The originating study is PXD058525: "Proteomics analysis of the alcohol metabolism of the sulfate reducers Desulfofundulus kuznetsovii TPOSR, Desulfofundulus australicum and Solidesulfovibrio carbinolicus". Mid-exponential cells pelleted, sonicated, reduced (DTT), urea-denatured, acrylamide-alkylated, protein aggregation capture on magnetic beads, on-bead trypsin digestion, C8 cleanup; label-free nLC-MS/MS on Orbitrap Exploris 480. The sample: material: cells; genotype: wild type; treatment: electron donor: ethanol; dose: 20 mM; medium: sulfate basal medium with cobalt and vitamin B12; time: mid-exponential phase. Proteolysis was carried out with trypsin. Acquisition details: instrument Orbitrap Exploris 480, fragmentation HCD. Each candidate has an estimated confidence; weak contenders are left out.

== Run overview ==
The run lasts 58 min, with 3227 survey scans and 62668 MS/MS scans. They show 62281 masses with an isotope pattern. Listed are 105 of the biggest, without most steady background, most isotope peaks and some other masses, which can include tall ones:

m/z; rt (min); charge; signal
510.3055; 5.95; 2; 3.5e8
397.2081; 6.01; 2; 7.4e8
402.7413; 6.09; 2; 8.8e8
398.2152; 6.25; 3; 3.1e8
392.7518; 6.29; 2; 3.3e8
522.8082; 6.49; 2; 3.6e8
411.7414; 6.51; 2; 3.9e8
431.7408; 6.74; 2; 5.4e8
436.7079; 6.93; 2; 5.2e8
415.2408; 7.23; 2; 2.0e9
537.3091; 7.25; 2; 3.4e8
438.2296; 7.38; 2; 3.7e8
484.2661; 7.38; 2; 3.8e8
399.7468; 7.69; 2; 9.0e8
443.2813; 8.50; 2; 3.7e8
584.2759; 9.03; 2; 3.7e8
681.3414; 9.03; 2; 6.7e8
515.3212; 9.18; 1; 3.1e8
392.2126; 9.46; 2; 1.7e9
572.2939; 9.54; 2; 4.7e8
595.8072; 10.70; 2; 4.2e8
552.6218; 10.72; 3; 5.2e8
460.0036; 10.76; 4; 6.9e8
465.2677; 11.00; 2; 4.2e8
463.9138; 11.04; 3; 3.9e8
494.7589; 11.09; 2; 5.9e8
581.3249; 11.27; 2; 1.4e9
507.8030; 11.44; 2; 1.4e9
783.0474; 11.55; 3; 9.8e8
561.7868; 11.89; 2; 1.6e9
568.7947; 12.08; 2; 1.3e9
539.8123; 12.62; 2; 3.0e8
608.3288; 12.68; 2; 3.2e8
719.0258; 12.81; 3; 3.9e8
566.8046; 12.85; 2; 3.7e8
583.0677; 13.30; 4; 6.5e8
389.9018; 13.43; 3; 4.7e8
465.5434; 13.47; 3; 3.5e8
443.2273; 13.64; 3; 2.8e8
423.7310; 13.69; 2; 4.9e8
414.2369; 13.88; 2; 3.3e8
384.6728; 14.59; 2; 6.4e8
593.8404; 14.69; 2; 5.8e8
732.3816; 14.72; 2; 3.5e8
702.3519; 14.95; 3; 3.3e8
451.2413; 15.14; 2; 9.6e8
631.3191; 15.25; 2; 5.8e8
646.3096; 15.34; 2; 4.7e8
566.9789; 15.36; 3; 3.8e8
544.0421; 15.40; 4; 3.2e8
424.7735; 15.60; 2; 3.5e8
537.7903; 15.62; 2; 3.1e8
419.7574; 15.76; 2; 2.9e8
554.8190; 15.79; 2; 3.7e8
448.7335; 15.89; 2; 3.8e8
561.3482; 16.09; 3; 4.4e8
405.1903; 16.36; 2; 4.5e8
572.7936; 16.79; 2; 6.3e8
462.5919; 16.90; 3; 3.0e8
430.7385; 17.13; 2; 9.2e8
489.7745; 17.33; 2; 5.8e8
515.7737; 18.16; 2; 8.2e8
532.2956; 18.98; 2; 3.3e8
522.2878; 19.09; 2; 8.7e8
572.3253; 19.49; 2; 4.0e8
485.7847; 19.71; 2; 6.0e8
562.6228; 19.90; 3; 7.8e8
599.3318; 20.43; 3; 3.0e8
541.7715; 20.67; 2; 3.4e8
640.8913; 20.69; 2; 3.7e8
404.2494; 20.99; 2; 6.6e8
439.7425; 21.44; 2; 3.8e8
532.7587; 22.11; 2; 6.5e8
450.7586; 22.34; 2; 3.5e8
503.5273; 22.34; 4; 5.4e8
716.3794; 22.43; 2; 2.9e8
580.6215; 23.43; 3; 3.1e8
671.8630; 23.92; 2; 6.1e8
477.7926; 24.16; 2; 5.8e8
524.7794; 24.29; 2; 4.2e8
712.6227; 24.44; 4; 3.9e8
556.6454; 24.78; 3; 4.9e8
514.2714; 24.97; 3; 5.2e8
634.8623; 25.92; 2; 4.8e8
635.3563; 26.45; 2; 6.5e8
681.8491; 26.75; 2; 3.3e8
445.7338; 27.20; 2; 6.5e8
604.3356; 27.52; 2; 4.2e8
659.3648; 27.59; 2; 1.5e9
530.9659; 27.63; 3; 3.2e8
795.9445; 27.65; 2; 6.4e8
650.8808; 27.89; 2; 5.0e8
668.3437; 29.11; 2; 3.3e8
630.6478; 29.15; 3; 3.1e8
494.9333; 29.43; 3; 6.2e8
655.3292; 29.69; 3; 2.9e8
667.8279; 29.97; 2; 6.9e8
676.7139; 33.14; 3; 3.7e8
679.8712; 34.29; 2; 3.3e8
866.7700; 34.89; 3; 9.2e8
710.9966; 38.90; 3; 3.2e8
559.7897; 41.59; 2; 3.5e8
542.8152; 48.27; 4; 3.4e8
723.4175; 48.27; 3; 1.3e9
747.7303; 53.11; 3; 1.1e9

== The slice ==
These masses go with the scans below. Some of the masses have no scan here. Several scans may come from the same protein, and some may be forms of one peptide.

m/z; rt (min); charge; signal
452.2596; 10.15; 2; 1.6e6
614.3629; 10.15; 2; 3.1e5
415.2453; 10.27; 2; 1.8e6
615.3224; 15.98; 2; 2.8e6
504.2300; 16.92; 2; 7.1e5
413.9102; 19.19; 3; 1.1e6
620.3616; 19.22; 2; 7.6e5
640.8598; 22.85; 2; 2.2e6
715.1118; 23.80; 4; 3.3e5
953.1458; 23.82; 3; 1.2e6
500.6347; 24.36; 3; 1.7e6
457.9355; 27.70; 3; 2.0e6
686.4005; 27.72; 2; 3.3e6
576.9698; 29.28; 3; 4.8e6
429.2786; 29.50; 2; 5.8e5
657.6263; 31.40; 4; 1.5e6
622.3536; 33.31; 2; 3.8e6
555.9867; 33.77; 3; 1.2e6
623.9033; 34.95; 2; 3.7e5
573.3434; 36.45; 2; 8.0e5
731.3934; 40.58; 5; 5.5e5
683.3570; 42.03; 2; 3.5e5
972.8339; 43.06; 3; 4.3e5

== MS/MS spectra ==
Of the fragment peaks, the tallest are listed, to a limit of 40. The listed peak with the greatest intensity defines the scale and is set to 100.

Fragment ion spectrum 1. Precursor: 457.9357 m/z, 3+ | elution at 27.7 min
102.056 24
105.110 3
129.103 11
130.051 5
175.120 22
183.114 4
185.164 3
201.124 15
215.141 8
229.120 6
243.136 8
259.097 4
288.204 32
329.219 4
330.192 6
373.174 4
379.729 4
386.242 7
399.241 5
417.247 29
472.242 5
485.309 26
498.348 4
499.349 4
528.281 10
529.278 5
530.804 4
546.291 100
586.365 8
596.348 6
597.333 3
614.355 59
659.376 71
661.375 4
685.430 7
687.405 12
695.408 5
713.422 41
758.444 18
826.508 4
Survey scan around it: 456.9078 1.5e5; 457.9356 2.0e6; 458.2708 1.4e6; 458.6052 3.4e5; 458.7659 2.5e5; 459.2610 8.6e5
Candidate: KLSGVEVLEEIR
Estimated probability: 0.99
From: Response regulator (C3Y92_03295, A0A4P6HYB8, Solidesulfovibrio carbinolicus)
Peaks accounted for: 546.291 y4, 659.376 y5, 614.355 b6, 713.422 b7, 288.204 y2, 417.247 y3, 485.309 b5, 102.056 immonium E, 175.120 y1, 758.444 y6, 201.124 int(LS), 528.281 y4-H2O, 215.141 int(LE-CO), 243.136 int(LE), 386.242 b4, 685.430 a7, 596.348 b6-H2O, 330.192 y5^2+, 229.120 int(VE), 695.408 b7-H2O, 399.241 y3-H2O, 826.508 b8, 183.114 int(LS-H2O), 379.729 y6^2+, 373.174 int(SGVE), 329.219 b3, 597.333 b6-NH3

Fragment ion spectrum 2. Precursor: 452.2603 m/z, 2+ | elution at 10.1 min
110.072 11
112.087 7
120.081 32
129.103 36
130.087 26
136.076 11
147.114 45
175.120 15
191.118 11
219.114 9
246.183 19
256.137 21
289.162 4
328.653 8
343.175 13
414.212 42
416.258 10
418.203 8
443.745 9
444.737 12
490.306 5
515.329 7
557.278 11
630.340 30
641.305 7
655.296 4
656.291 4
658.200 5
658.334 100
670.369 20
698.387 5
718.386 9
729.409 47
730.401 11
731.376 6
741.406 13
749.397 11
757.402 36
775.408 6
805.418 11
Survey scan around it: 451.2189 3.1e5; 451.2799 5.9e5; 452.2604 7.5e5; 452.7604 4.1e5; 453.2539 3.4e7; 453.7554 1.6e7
Candidate: RADAPFVK
Estimated probability: 0.99
From: Sigma-54-dependent Fis family transcriptional regulator (C3Y92_04970, A0A4P6HHX0, Solidesulfovibrio carbinolicus)
Peaks accounted for: 658.334 b6, 729.409 a7, 147.114 y1, 414.212 b4, 757.402 b7, 129.103 y1-H2O, 120.081 immonium F, 630.340 a6, 130.087 y1-NH3, 256.137 b5^2+, 246.183 y2, 343.175 b3, 443.745 precursor-NH3^2+, 641.305 b6-NH3, 112.087 immonium R-NH3, 490.306 y4

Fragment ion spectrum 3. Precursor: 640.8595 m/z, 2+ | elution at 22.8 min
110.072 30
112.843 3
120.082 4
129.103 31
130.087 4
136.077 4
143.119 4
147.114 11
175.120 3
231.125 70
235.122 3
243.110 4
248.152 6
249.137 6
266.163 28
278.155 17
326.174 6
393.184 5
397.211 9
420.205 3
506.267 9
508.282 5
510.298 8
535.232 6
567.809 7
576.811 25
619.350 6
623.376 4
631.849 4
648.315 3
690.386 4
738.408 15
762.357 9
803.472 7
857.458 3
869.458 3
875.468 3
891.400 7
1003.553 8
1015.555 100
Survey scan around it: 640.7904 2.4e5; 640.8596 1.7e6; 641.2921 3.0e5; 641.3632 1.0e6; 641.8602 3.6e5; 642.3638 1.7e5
Candidate: KHPDLAILDMK
Estimated probability: 0.99
From: Response regulator (C3Y92_03295, A0A4P6HYB8, Solidesulfovibrio carbinolicus)
Peaks accounted for: 1015.555 y9, 129.103 y1-H2O, 110.072 immonium H, 266.163 b2, 576.811 y10^2+, 278.155 y2, 147.114 y1, 397.211 int(PDLA), 506.267 y4, 510.298 int(PDLAI), 1003.553 b9, 567.809 b10^2+, 803.472 y7, 619.350 y5, 326.174 int(PDL), 248.152 b2-H2O, 249.137 b2-NH3, 508.282 y9^2+, 393.184 y3, 631.849 precursor-H2O^2+, 623.376 int(PDLAIL), 130.087 y1-NH3, 690.386 y6, 235.122 int(HP)
Probable co-eluting peptide: AGNFENLDNMR (2+), giving 175.120 y1, 243.110 b3, 420.205 y3, 535.232 y4, 648.315 y5, 762.357 y6, 891.400 y7

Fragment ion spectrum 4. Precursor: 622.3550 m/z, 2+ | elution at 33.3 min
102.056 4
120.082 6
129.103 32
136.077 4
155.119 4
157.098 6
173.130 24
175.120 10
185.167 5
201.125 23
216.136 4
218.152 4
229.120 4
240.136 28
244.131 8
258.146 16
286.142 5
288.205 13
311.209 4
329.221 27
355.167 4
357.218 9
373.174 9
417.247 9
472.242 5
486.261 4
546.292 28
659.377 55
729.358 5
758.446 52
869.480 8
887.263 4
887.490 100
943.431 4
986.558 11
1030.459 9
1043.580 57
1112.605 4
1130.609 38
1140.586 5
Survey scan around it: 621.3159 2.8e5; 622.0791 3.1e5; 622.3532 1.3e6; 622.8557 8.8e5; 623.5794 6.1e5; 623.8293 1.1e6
Compared with scan 1, the neutral mass is about 128.09 Da lighter. Recurring here: scan 1's y1, y2, y3, y4, y5 and y6. Moved by the same mass: scan 1's b3 to 201.125 (b2 here), b4 to 258.146 (b3 here), b5 to 357.218 (b4 here), b6 to 486.261 (b5 here).
Candidate: LSGVEVLEEIR
Estimated probability: 0.99
From: Response regulator (C3Y92_03295, A0A4P6HYB8, Solidesulfovibrio carbinolicus)
Peaks accounted for: 887.490 y7, 1043.580 y9, 659.377 y5, 758.446 y6, 1130.609 y10, 129.103 int(GV-CO), 546.292 y4, 240.136 b3-H2O, 329.221 a4, 173.130 a2, 201.125 b2, 258.146 b3, 288.205 y2, 986.558 y8, 175.120 y1, 417.247 y3, 373.174 int(SGVE), 357.218 b4, 244.131 int(SGV), 869.480 y7-H2O, 157.098 int(GV), 286.142 int(GVE), 229.120 int(VE), 1112.605 y10-H2O, 486.261 b5, 102.056 immonium E

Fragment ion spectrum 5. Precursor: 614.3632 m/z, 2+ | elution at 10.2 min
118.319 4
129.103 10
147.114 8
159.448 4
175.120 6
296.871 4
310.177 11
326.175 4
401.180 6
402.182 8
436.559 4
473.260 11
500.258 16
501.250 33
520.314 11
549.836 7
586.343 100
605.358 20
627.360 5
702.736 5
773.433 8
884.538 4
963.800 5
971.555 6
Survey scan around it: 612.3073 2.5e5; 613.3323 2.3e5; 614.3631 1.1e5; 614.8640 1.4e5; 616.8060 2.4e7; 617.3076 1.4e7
Candidate: unknown

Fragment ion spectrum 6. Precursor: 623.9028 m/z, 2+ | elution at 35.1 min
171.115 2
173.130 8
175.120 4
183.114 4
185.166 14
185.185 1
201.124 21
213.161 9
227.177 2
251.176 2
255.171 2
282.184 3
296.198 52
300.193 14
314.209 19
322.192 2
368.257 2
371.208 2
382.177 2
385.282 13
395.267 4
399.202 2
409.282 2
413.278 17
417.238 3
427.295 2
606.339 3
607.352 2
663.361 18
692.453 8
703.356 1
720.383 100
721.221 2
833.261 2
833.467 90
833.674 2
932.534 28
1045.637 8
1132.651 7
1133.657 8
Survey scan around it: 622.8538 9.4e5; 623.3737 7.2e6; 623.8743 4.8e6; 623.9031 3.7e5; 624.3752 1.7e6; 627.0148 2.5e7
Candidate: LSVAAIPLPPLR
Estimated probability: 0.90
From: Sigma-54-dependent Fis family transcriptional regulator (C3Y92_04970, A0A4P6HHX0, Solidesulfovibrio carbinolicus)
Peaks accounted for: 201.124 b2, 300.193 b3, 173.130 a2, 692.453 y6, 175.120 y1, 183.114 b2-H2O, 282.184 b3-H2O
Probable co-eluting peptide: ISLVIGGGNIFR (2+), giving 314.209 b3, 413.278 b4, 606.339 y5, 663.361 y6, 720.383 y7, 833.467 y8, 932.534 y9, 1132.651 y11

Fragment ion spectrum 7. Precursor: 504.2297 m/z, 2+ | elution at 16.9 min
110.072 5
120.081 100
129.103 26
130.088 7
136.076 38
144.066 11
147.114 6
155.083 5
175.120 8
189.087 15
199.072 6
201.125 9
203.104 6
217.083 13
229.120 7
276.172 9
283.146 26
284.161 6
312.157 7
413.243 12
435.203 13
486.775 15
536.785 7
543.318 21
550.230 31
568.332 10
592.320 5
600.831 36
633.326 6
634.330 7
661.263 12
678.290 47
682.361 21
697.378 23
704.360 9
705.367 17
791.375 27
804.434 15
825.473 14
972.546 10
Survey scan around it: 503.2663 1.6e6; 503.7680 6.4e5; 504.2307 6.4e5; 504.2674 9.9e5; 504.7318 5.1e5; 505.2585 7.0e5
Candidate: DTLQDMER
Estimated probability: 0.99
From: Sigma-54-dependent Fis family transcriptional regulator (C3Y92_04970, A0A4P6HHX0, Solidesulfovibrio carbinolicus)
Peaks accounted for: 678.290 y5, 550.230 y4, 791.375 y6, 189.087 a2, 435.203 y3, 217.083 b2, 661.263 y5-NH3, 175.120 y1, 312.157 b3-H2O, 199.072 b2-H2O
Probable co-eluting peptide: FYDLFKEQHRK (3+), giving 147.114 y1, 568.332 y4, 697.378 y5, 825.473 y6, 972.546 y7

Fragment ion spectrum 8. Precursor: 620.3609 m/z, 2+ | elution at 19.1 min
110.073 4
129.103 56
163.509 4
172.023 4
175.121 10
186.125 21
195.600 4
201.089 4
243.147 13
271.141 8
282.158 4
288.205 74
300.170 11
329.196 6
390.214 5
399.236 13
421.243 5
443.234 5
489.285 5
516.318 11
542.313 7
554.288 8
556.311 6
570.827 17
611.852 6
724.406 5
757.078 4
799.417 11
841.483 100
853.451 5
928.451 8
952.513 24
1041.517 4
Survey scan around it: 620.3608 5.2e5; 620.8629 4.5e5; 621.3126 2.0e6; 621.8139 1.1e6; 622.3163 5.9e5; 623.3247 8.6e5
Candidate: VGGGKPIDIDIR
Estimated probability: 0.99
From: Sigma-54-dependent Fis family transcriptional regulator (C3Y92_04970, A0A4P6HHX0, Solidesulfovibrio carbinolicus)
Peaks accounted for: 841.483 y7, 288.205 y2, 129.103 a2, 952.513 b10, 186.125 a3, 570.827 y11^2+, 243.147 a4, 399.236 b5, 516.318 y4, 300.170 int(GGGK), 175.121 y1, 271.141 b4, 554.288 int(PIDID), 542.313 y10^2+, 611.852 precursor-NH3^2+, 421.243 y7^2+, 724.406 b8

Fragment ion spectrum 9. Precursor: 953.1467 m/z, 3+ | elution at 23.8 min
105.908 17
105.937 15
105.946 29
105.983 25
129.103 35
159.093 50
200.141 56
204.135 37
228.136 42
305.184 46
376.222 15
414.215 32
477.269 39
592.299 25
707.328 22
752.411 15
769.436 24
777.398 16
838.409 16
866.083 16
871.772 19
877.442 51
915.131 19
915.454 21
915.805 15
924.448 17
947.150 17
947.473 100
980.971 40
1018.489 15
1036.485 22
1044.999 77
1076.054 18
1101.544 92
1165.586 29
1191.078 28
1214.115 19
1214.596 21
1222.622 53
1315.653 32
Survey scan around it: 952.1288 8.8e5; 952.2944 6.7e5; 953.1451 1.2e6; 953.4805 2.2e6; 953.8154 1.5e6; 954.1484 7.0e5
Candidate: NLWNKLQNTASTRPNTPVDDDTATGK
Estimated probability: 0.90
From: Sigma-54-dependent Fis family transcriptional regulator (C3Y92_04970, A0A4P6HHX0, Solidesulfovibrio carbinolicus)
Peaks accounted for: 947.473 precursor-NH3^3+, 1101.544 y21^2+, 1044.999 y20^2+, 200.141 a2, 1222.622 y23^2+, 877.442 y24^3+, 159.093 immonium W, 305.184 y3, 228.136 b2, 980.971 y19^2+, 477.269 y5, 204.135 y2, 129.103 y1-H2O, 414.215 b3, 1315.653 y24^2+, 1165.586 y22^2+, 1191.078 b21^2+, 592.299 y6, 769.436 b6, 1036.485 y20-NH3^2+, 707.328 y7, 1214.115 y23-NH3^2+, 915.131 y25^3+, 1076.054 b19^2+, 947.150 precursor-H2O^3+, 376.222 y4, 752.411 b6-NH3, 1018.489 y10

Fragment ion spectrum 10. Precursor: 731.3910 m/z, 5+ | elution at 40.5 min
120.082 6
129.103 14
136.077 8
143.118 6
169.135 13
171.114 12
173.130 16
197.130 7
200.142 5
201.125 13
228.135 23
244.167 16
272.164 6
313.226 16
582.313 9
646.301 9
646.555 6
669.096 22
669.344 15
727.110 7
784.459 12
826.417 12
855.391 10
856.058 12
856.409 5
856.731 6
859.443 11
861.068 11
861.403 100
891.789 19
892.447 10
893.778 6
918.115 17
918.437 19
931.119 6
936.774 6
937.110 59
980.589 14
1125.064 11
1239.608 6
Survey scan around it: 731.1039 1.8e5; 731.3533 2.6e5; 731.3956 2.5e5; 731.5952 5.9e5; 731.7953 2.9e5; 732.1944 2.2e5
Candidate: no confident match

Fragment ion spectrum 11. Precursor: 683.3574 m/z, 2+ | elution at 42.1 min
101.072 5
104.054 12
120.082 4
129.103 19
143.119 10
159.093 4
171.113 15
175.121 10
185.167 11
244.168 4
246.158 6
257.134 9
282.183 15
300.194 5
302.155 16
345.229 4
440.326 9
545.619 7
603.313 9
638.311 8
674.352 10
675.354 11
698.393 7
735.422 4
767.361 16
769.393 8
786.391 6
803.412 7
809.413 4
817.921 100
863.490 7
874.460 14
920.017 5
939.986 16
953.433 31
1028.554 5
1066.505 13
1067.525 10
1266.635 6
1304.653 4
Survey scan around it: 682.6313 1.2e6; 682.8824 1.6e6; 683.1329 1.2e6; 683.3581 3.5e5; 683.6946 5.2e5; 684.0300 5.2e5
Candidate: VSLLWENMFAR
Estimated probability: 0.99
From: B12-binding domain-containing protein (C3Y92_20315, A0A4P6HVR3, Solidesulfovibrio carbinolicus)
Peaks accounted for: 953.433 y7, 767.361 y6, 282.183 b3-H2O, 1066.505 y8, 104.054 immonium M, 175.121 y1, 674.352 precursor-H2O^2+, 638.311 y5, 246.158 y2, 1266.635 y10, 300.194 b3, 159.093 immonium W, 120.082 immonium F

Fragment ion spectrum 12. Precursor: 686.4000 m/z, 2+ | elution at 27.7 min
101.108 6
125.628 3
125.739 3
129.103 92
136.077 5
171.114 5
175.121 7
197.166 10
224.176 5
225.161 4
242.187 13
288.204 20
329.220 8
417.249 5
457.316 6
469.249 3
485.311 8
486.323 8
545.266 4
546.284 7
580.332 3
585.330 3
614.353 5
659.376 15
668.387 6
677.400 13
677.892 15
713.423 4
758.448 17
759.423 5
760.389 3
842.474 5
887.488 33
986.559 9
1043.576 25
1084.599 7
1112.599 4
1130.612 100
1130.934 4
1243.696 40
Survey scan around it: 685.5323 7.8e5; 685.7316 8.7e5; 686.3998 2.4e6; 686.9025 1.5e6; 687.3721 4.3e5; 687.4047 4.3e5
Same neutral mass as scan 1, in a different charge state and at about the same time. The peaks in common include scan 1's b5, b6, b7, y1, y2, y3, y5 and y6.
Candidate: KLSGVEVLEEIR
Estimated probability: 0.99
From: Response regulator (C3Y92_03295, A0A4P6HYB8, Solidesulfovibrio carbinolicus)
Peaks accounted for: 1130.612 y10, 1243.696 y11, 887.488 y7, 1043.576 y9, 288.204 y2, 758.448 y6, 659.376 y5, 677.892 precursor-NH3^2+, 677.400 precursor-H2O^2+, 242.187 b2, 986.559 y8, 485.311 b5, 329.220 b3, 175.121 y1, 1084.599 b10, 101.108 a1, 457.316 a5, 417.249 y3, 224.176 b2-H2O, 614.353 b6, 713.423 b7, 225.161 b2-NH3, 1112.599 y10-H2O

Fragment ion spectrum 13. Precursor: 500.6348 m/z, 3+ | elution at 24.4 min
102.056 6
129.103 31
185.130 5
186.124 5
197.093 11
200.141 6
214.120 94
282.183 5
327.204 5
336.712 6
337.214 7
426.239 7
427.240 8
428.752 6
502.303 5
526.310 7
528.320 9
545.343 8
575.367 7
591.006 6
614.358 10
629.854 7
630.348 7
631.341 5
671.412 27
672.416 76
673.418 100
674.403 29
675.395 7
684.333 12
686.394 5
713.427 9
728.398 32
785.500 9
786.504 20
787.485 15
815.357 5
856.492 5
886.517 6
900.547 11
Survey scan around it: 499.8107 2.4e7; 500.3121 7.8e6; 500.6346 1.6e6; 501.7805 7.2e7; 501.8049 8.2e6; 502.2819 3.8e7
Against scan 12, this peptide measures about 128.10 Da heavier. The peaks in common include scan 12's b6 and b7. Moved by the same mass: scan 12's y3 to 545.343 (y4 here).
Candidate: KLSGVEVLEEIRK
Estimated probability: 0.90
From: Response regulator (C3Y92_03295, A0A4P6HYB8, Solidesulfovibrio carbinolicus)
Peaks accounted for: 129.103 y1-H2O, 614.358 b6, 713.427 b7, 528.320 y4-NH3, 545.343 y4, 629.854 y11^2+, 102.056 immonium E, 200.141 y3-NH3^2+, 686.394 y12^2+
Probable co-eluting peptide: ETSLRDMLAKKPEDVIR (4+), giving 502.303 y4, 631.341 y5, 728.398 y6, 856.492 y7

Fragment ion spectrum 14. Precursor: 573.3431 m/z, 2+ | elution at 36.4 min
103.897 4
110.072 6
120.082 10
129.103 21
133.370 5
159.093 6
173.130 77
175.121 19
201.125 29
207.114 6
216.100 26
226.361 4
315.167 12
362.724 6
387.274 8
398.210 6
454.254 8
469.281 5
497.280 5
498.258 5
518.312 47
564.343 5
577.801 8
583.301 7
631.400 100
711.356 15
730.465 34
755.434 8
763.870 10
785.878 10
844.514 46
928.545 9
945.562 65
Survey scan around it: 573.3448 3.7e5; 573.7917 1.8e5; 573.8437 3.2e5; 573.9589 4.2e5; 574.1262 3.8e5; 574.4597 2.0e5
Candidate: SLTNVLMLVR
Estimated probability: 0.99
From: B12-binding domain-containing protein (C3Y92_20315, A0A4P6HVR3, Solidesulfovibrio carbinolicus)
Peaks accounted for: 631.400 y5, 173.130 a2, 945.562 y8, 518.312 y4, 844.514 y7, 730.465 y6, 201.125 b2, 216.100 int(TN), 175.121 y1, 315.167 int(TNV), 387.274 y3, 398.210 b4-H2O, 498.258 b5-NH3, 564.343 precursor-H2O^2+, 497.280 b5-H2O

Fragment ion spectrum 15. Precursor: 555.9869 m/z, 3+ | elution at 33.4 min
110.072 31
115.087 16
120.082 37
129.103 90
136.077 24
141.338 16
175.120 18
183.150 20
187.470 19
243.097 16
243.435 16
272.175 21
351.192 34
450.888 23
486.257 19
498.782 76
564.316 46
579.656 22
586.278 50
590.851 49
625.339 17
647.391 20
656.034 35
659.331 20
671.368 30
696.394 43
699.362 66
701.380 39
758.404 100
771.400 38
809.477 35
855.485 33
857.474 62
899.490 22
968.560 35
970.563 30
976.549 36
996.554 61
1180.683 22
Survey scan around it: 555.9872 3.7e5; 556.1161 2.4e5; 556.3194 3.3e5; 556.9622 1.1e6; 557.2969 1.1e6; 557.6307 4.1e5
Candidate: KEDLPLLVGHFLER
Estimated probability: 0.99
From: Sigma-54-dependent Fis family transcriptional regulator (C3Y92_04970, A0A4P6HHX0, Solidesulfovibrio carbinolicus)
Peaks accounted for: 758.404 y6, 857.474 y7, 590.851 y10^2+, 564.316 y4, 696.394 b6, 701.380 y5, 120.082 immonium F, 809.477 b7, 351.192 y5^2+, 110.072 immonium H, 970.563 y8, 1180.683 y10, 647.391 y11^2+, 486.257 b4, 175.120 y1, 625.339 b11^2+

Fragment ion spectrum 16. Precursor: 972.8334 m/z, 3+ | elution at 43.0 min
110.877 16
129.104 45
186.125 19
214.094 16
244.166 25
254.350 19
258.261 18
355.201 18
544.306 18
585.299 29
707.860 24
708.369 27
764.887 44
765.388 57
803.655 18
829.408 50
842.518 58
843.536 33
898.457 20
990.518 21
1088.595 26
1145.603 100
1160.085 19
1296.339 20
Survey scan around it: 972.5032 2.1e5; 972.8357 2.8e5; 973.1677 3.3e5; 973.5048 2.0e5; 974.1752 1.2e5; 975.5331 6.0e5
Candidate: GKFELADHGTIMLDEIGDMPLFLQPK picked at isotope +1
Estimated probability: 0.90
From: Sigma-54-dependent Fis family transcriptional regulator (C3Y92_04970, A0A4P6HHX0, Solidesulfovibrio carbinolicus)
Peaks accounted for: 1145.603 y10, 842.518 y7, 765.388 b14^2+ M+1, 829.408 b15^2+, 129.104 y1-H2O, 764.887 b14^2+, 585.299 b11^2+, 1088.595 y9, 244.166 y2, 898.457 b8, 186.125 b2, 355.201 y3-NH3

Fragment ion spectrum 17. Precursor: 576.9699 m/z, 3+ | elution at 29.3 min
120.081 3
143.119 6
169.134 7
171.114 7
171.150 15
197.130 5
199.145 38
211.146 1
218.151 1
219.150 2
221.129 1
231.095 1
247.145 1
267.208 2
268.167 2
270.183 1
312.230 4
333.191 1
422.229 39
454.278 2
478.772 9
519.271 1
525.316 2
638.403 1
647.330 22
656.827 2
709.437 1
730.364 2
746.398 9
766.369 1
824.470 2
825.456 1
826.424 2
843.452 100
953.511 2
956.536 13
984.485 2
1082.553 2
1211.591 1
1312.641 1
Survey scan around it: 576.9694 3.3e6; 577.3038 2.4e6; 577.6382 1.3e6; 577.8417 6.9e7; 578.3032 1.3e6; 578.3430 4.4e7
Candidate: VAVFTEEEDALAHVAK
Estimated probability: 0.99
From: Response regulator (C3Y92_03295, A0A4P6HYB8, Solidesulfovibrio carbinolicus)
Peaks accounted for: 171.114 b2, 143.119 a2, 120.081 immonium F, 525.316 y5, 1082.553 y10, 656.827 y12^2+, 730.364 y13^2+, 824.470 y8, 953.511 y9, 454.278 y4, 1312.641 y12, 1211.591 y11, 638.403 y6, 709.437 y7, 218.151 y2, 270.183 b3
Probable co-eluting peptide: VVIPVAGWGTR (2+), giving 199.145 b2, 312.230 b3, 333.191 y3, 519.271 y4, 647.330 y6, 746.398 y7, 843.452 y8, 956.536 y9

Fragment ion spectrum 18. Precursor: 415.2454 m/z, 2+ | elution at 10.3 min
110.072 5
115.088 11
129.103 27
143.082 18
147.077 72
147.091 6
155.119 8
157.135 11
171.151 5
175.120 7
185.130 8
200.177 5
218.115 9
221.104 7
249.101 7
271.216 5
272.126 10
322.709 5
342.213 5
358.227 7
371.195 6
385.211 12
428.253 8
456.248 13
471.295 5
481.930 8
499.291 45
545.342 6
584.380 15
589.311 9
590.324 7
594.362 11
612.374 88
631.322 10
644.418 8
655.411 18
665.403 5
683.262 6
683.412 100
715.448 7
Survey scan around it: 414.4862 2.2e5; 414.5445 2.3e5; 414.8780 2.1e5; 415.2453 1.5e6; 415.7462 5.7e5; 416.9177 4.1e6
Candidate: KVAEALAAG
Estimated probability: 0.99
From: Response regulator (C3Y92_03295, A0A4P6HYB8, Solidesulfovibrio carbinolicus)
Peaks accounted for: 683.412 b7, 612.374 b6, 147.077 y2, 499.291 b5, 143.082 int(AA), 584.380 a6, 385.211 int(AEAL), 157.135 int(AL-CO), 594.362 b6-H2O, 115.088 int(AA-CO), 272.126 int(AEA), 218.115 y3, 185.130 int(AL), 428.253 b4, 371.195 int(VAEA), 342.213 b7^2+, 665.403 b7-H2O, 471.295 a5, 271.216 a3, 200.177 a2

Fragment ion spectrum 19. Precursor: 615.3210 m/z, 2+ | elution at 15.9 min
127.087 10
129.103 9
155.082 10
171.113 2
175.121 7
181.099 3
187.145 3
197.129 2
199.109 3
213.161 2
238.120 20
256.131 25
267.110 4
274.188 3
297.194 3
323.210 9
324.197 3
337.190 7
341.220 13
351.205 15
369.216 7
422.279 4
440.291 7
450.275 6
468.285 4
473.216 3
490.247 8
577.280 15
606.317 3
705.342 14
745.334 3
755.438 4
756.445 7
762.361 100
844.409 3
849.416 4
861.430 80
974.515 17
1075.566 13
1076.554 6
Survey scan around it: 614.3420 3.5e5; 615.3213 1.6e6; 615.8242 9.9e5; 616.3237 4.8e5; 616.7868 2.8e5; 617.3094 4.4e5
Candidate: GPTIVGQSPSMR
Estimated probability: 0.99
From: Sigma-54-dependent Fis family transcriptional regulator (C3Y92_04970, A0A4P6HHX0, Solidesulfovibrio carbinolicus)
Peaks accounted for: 762.361 y7, 861.430 y8, 256.131 b3, 238.120 b3-H2O, 974.515 y9, 577.280 y5, 351.205 b4-H2O, 705.342 y6, 341.220 a4, 1075.566 y10, 155.082 b2, 127.087 a2, 490.247 y4, 440.291 a5, 369.216 b4, 175.121 y1, 450.275 b5-H2O, 468.285 b5, 745.334 y7-NH3, 606.317 precursor-H2O^2+, 844.409 y8-NH3, 181.099 int(PT-H2O), 473.216 y4-NH3, 199.109 int(PT), 213.161 int(IV), 171.113 int(PT-CO)

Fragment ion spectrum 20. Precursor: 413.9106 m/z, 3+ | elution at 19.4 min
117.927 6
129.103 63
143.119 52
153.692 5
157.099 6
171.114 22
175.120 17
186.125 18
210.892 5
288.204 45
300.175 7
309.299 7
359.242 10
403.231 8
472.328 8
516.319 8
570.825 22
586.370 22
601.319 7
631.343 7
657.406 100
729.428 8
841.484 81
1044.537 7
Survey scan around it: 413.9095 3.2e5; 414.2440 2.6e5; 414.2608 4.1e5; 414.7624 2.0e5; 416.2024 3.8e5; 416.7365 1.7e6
Same neutral mass as scan 8, at another charge and at about the same time. Recurring here: scan 8's y1, y2, y4, y7 and y11^2+.
Candidate: VGGGKPIDIDIR
Estimated probability: 0.99
From: Sigma-54-dependent Fis family transcriptional regulator (C3Y92_04970, A0A4P6HHX0, Solidesulfovibrio carbinolicus)
Peaks accounted for: 841.484 y7, 129.103 a2, 288.204 y2, 570.825 y11^2+, 186.125 a3, 175.120 y1, 403.231 y3, 516.319 y4, 631.343 y5, 157.099 b2

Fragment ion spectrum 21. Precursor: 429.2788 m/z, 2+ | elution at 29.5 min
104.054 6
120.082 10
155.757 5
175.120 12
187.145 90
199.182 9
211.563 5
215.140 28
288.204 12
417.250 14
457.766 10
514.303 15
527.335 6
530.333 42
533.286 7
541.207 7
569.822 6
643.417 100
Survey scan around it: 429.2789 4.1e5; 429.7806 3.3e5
Candidate: TLLLELR
Estimated probability: 0.95
From: Sigma-54-dependent Fis family transcriptional regulator (C3Y92_04970, A0A4P6HHX0, Solidesulfovibrio carbinolicus)
Peaks accounted for: 643.417 y5, 187.145 a2, 530.333 y4, 215.140 b2, 417.250 y3, 288.204 y2, 175.120 y1

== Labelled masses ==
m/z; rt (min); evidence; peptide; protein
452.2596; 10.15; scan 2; RADAPFVK; Sigma-54-dependent Fis family transcriptional regulator (A0A4P6HHX0)
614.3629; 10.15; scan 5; no label; -
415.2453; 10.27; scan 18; KVAEALAAG; Response regulator (A0A4P6HYB8)
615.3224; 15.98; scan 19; GPTIVGQSPSMR; Sigma-54-dependent Fis family transcriptional regulator (A0A4P6HHX0)
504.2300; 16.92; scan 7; DTLQDMER; Sigma-54-dependent Fis family transcriptional regulator (A0A4P6HHX0)
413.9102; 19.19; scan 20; VGGGKPIDIDIR; Sigma-54-dependent Fis family transcriptional regulator (A0A4P6HHX0)
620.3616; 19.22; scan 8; VGGGKPIDIDIR; Sigma-54-dependent Fis family transcriptional regulator (A0A4P6HHX0)
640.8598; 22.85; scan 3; KHPDLAILDMK; Response regulator (A0A4P6HYB8)
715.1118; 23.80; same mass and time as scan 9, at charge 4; NLWNKLQNTASTRPNTPVDDDTATGK; Sigma-54-dependent Fis family transcriptional regulator (A0A4P6HHX0)
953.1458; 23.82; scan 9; NLWNKLQNTASTRPNTPVDDDTATGK; Sigma-54-dependent Fis family transcriptional regulator (A0A4P6HHX0)
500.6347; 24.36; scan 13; KLSGVEVLEEIRK; Response regulator (A0A4P6HYB8)
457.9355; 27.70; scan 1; KLSGVEVLEEIR; Response regulator (A0A4P6HYB8)
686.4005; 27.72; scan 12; KLSGVEVLEEIR; Response regulator (A0A4P6HYB8)
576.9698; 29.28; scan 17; VAVFTEEEDALAHVAK; Response regulator (A0A4P6HYB8)
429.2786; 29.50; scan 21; TLLLELR; Sigma-54-dependent Fis family transcriptional regulator (A0A4P6HHX0)
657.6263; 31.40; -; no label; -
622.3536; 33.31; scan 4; LSGVEVLEEIR; Response regulator (A0A4P6HYB8)
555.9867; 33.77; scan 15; KEDLPLLVGHFLER; Sigma-54-dependent Fis family transcriptional regulator (A0A4P6HHX0)
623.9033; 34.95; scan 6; LSVAAIPLPPLR; Sigma-54-dependent Fis family transcriptional regulator (A0A4P6HHX0)
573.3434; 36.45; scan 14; SLTNVLMLVR; B12-binding domain-containing protein (A0A4P6HVR3)
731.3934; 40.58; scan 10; no label; -
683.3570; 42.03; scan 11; VSLLWENMFAR; B12-binding domain-containing protein (A0A4P6HVR3)
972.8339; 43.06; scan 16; GKFELADHGTIMLDEIGDMPLFLQPK picked at isotope +1; Sigma-54-dependent Fis family transcriptional regulator (A0A4P6HHX0)

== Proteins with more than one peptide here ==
- Scans 1, 3, 4, 12, 13, 17 and 18: 6 peptides of Response regulator (C3Y92_03295, A0A4P6HYB8, Solidesulfovibrio carbinolicus). These scans cover residues 28-54, 57-69 and 112-120 of its 120 residues.
- Scans 2, 6, 7, 8, 9, 15, 16, 19, 20 and 21: 9 peptides of Sigma-54-dependent Fis family transcriptional regulator (C3Y92_04970, A0A4P6HHX0, Solidesulfovibrio carbinolicus). These scans cover residues 122-128, 139-150, 189-196, 228-253, 266-277, 303-314, 317-330, 412-419 and 446-471 of its 484 residues.
- Scans 11 and 14: 2 peptides of B12-binding domain-containing protein (C3Y92_20315, A0A4P6HVR3, Solidesulfovibrio carbinolicus). These scans cover residues 386-395 and 431-441 of its 577 residues.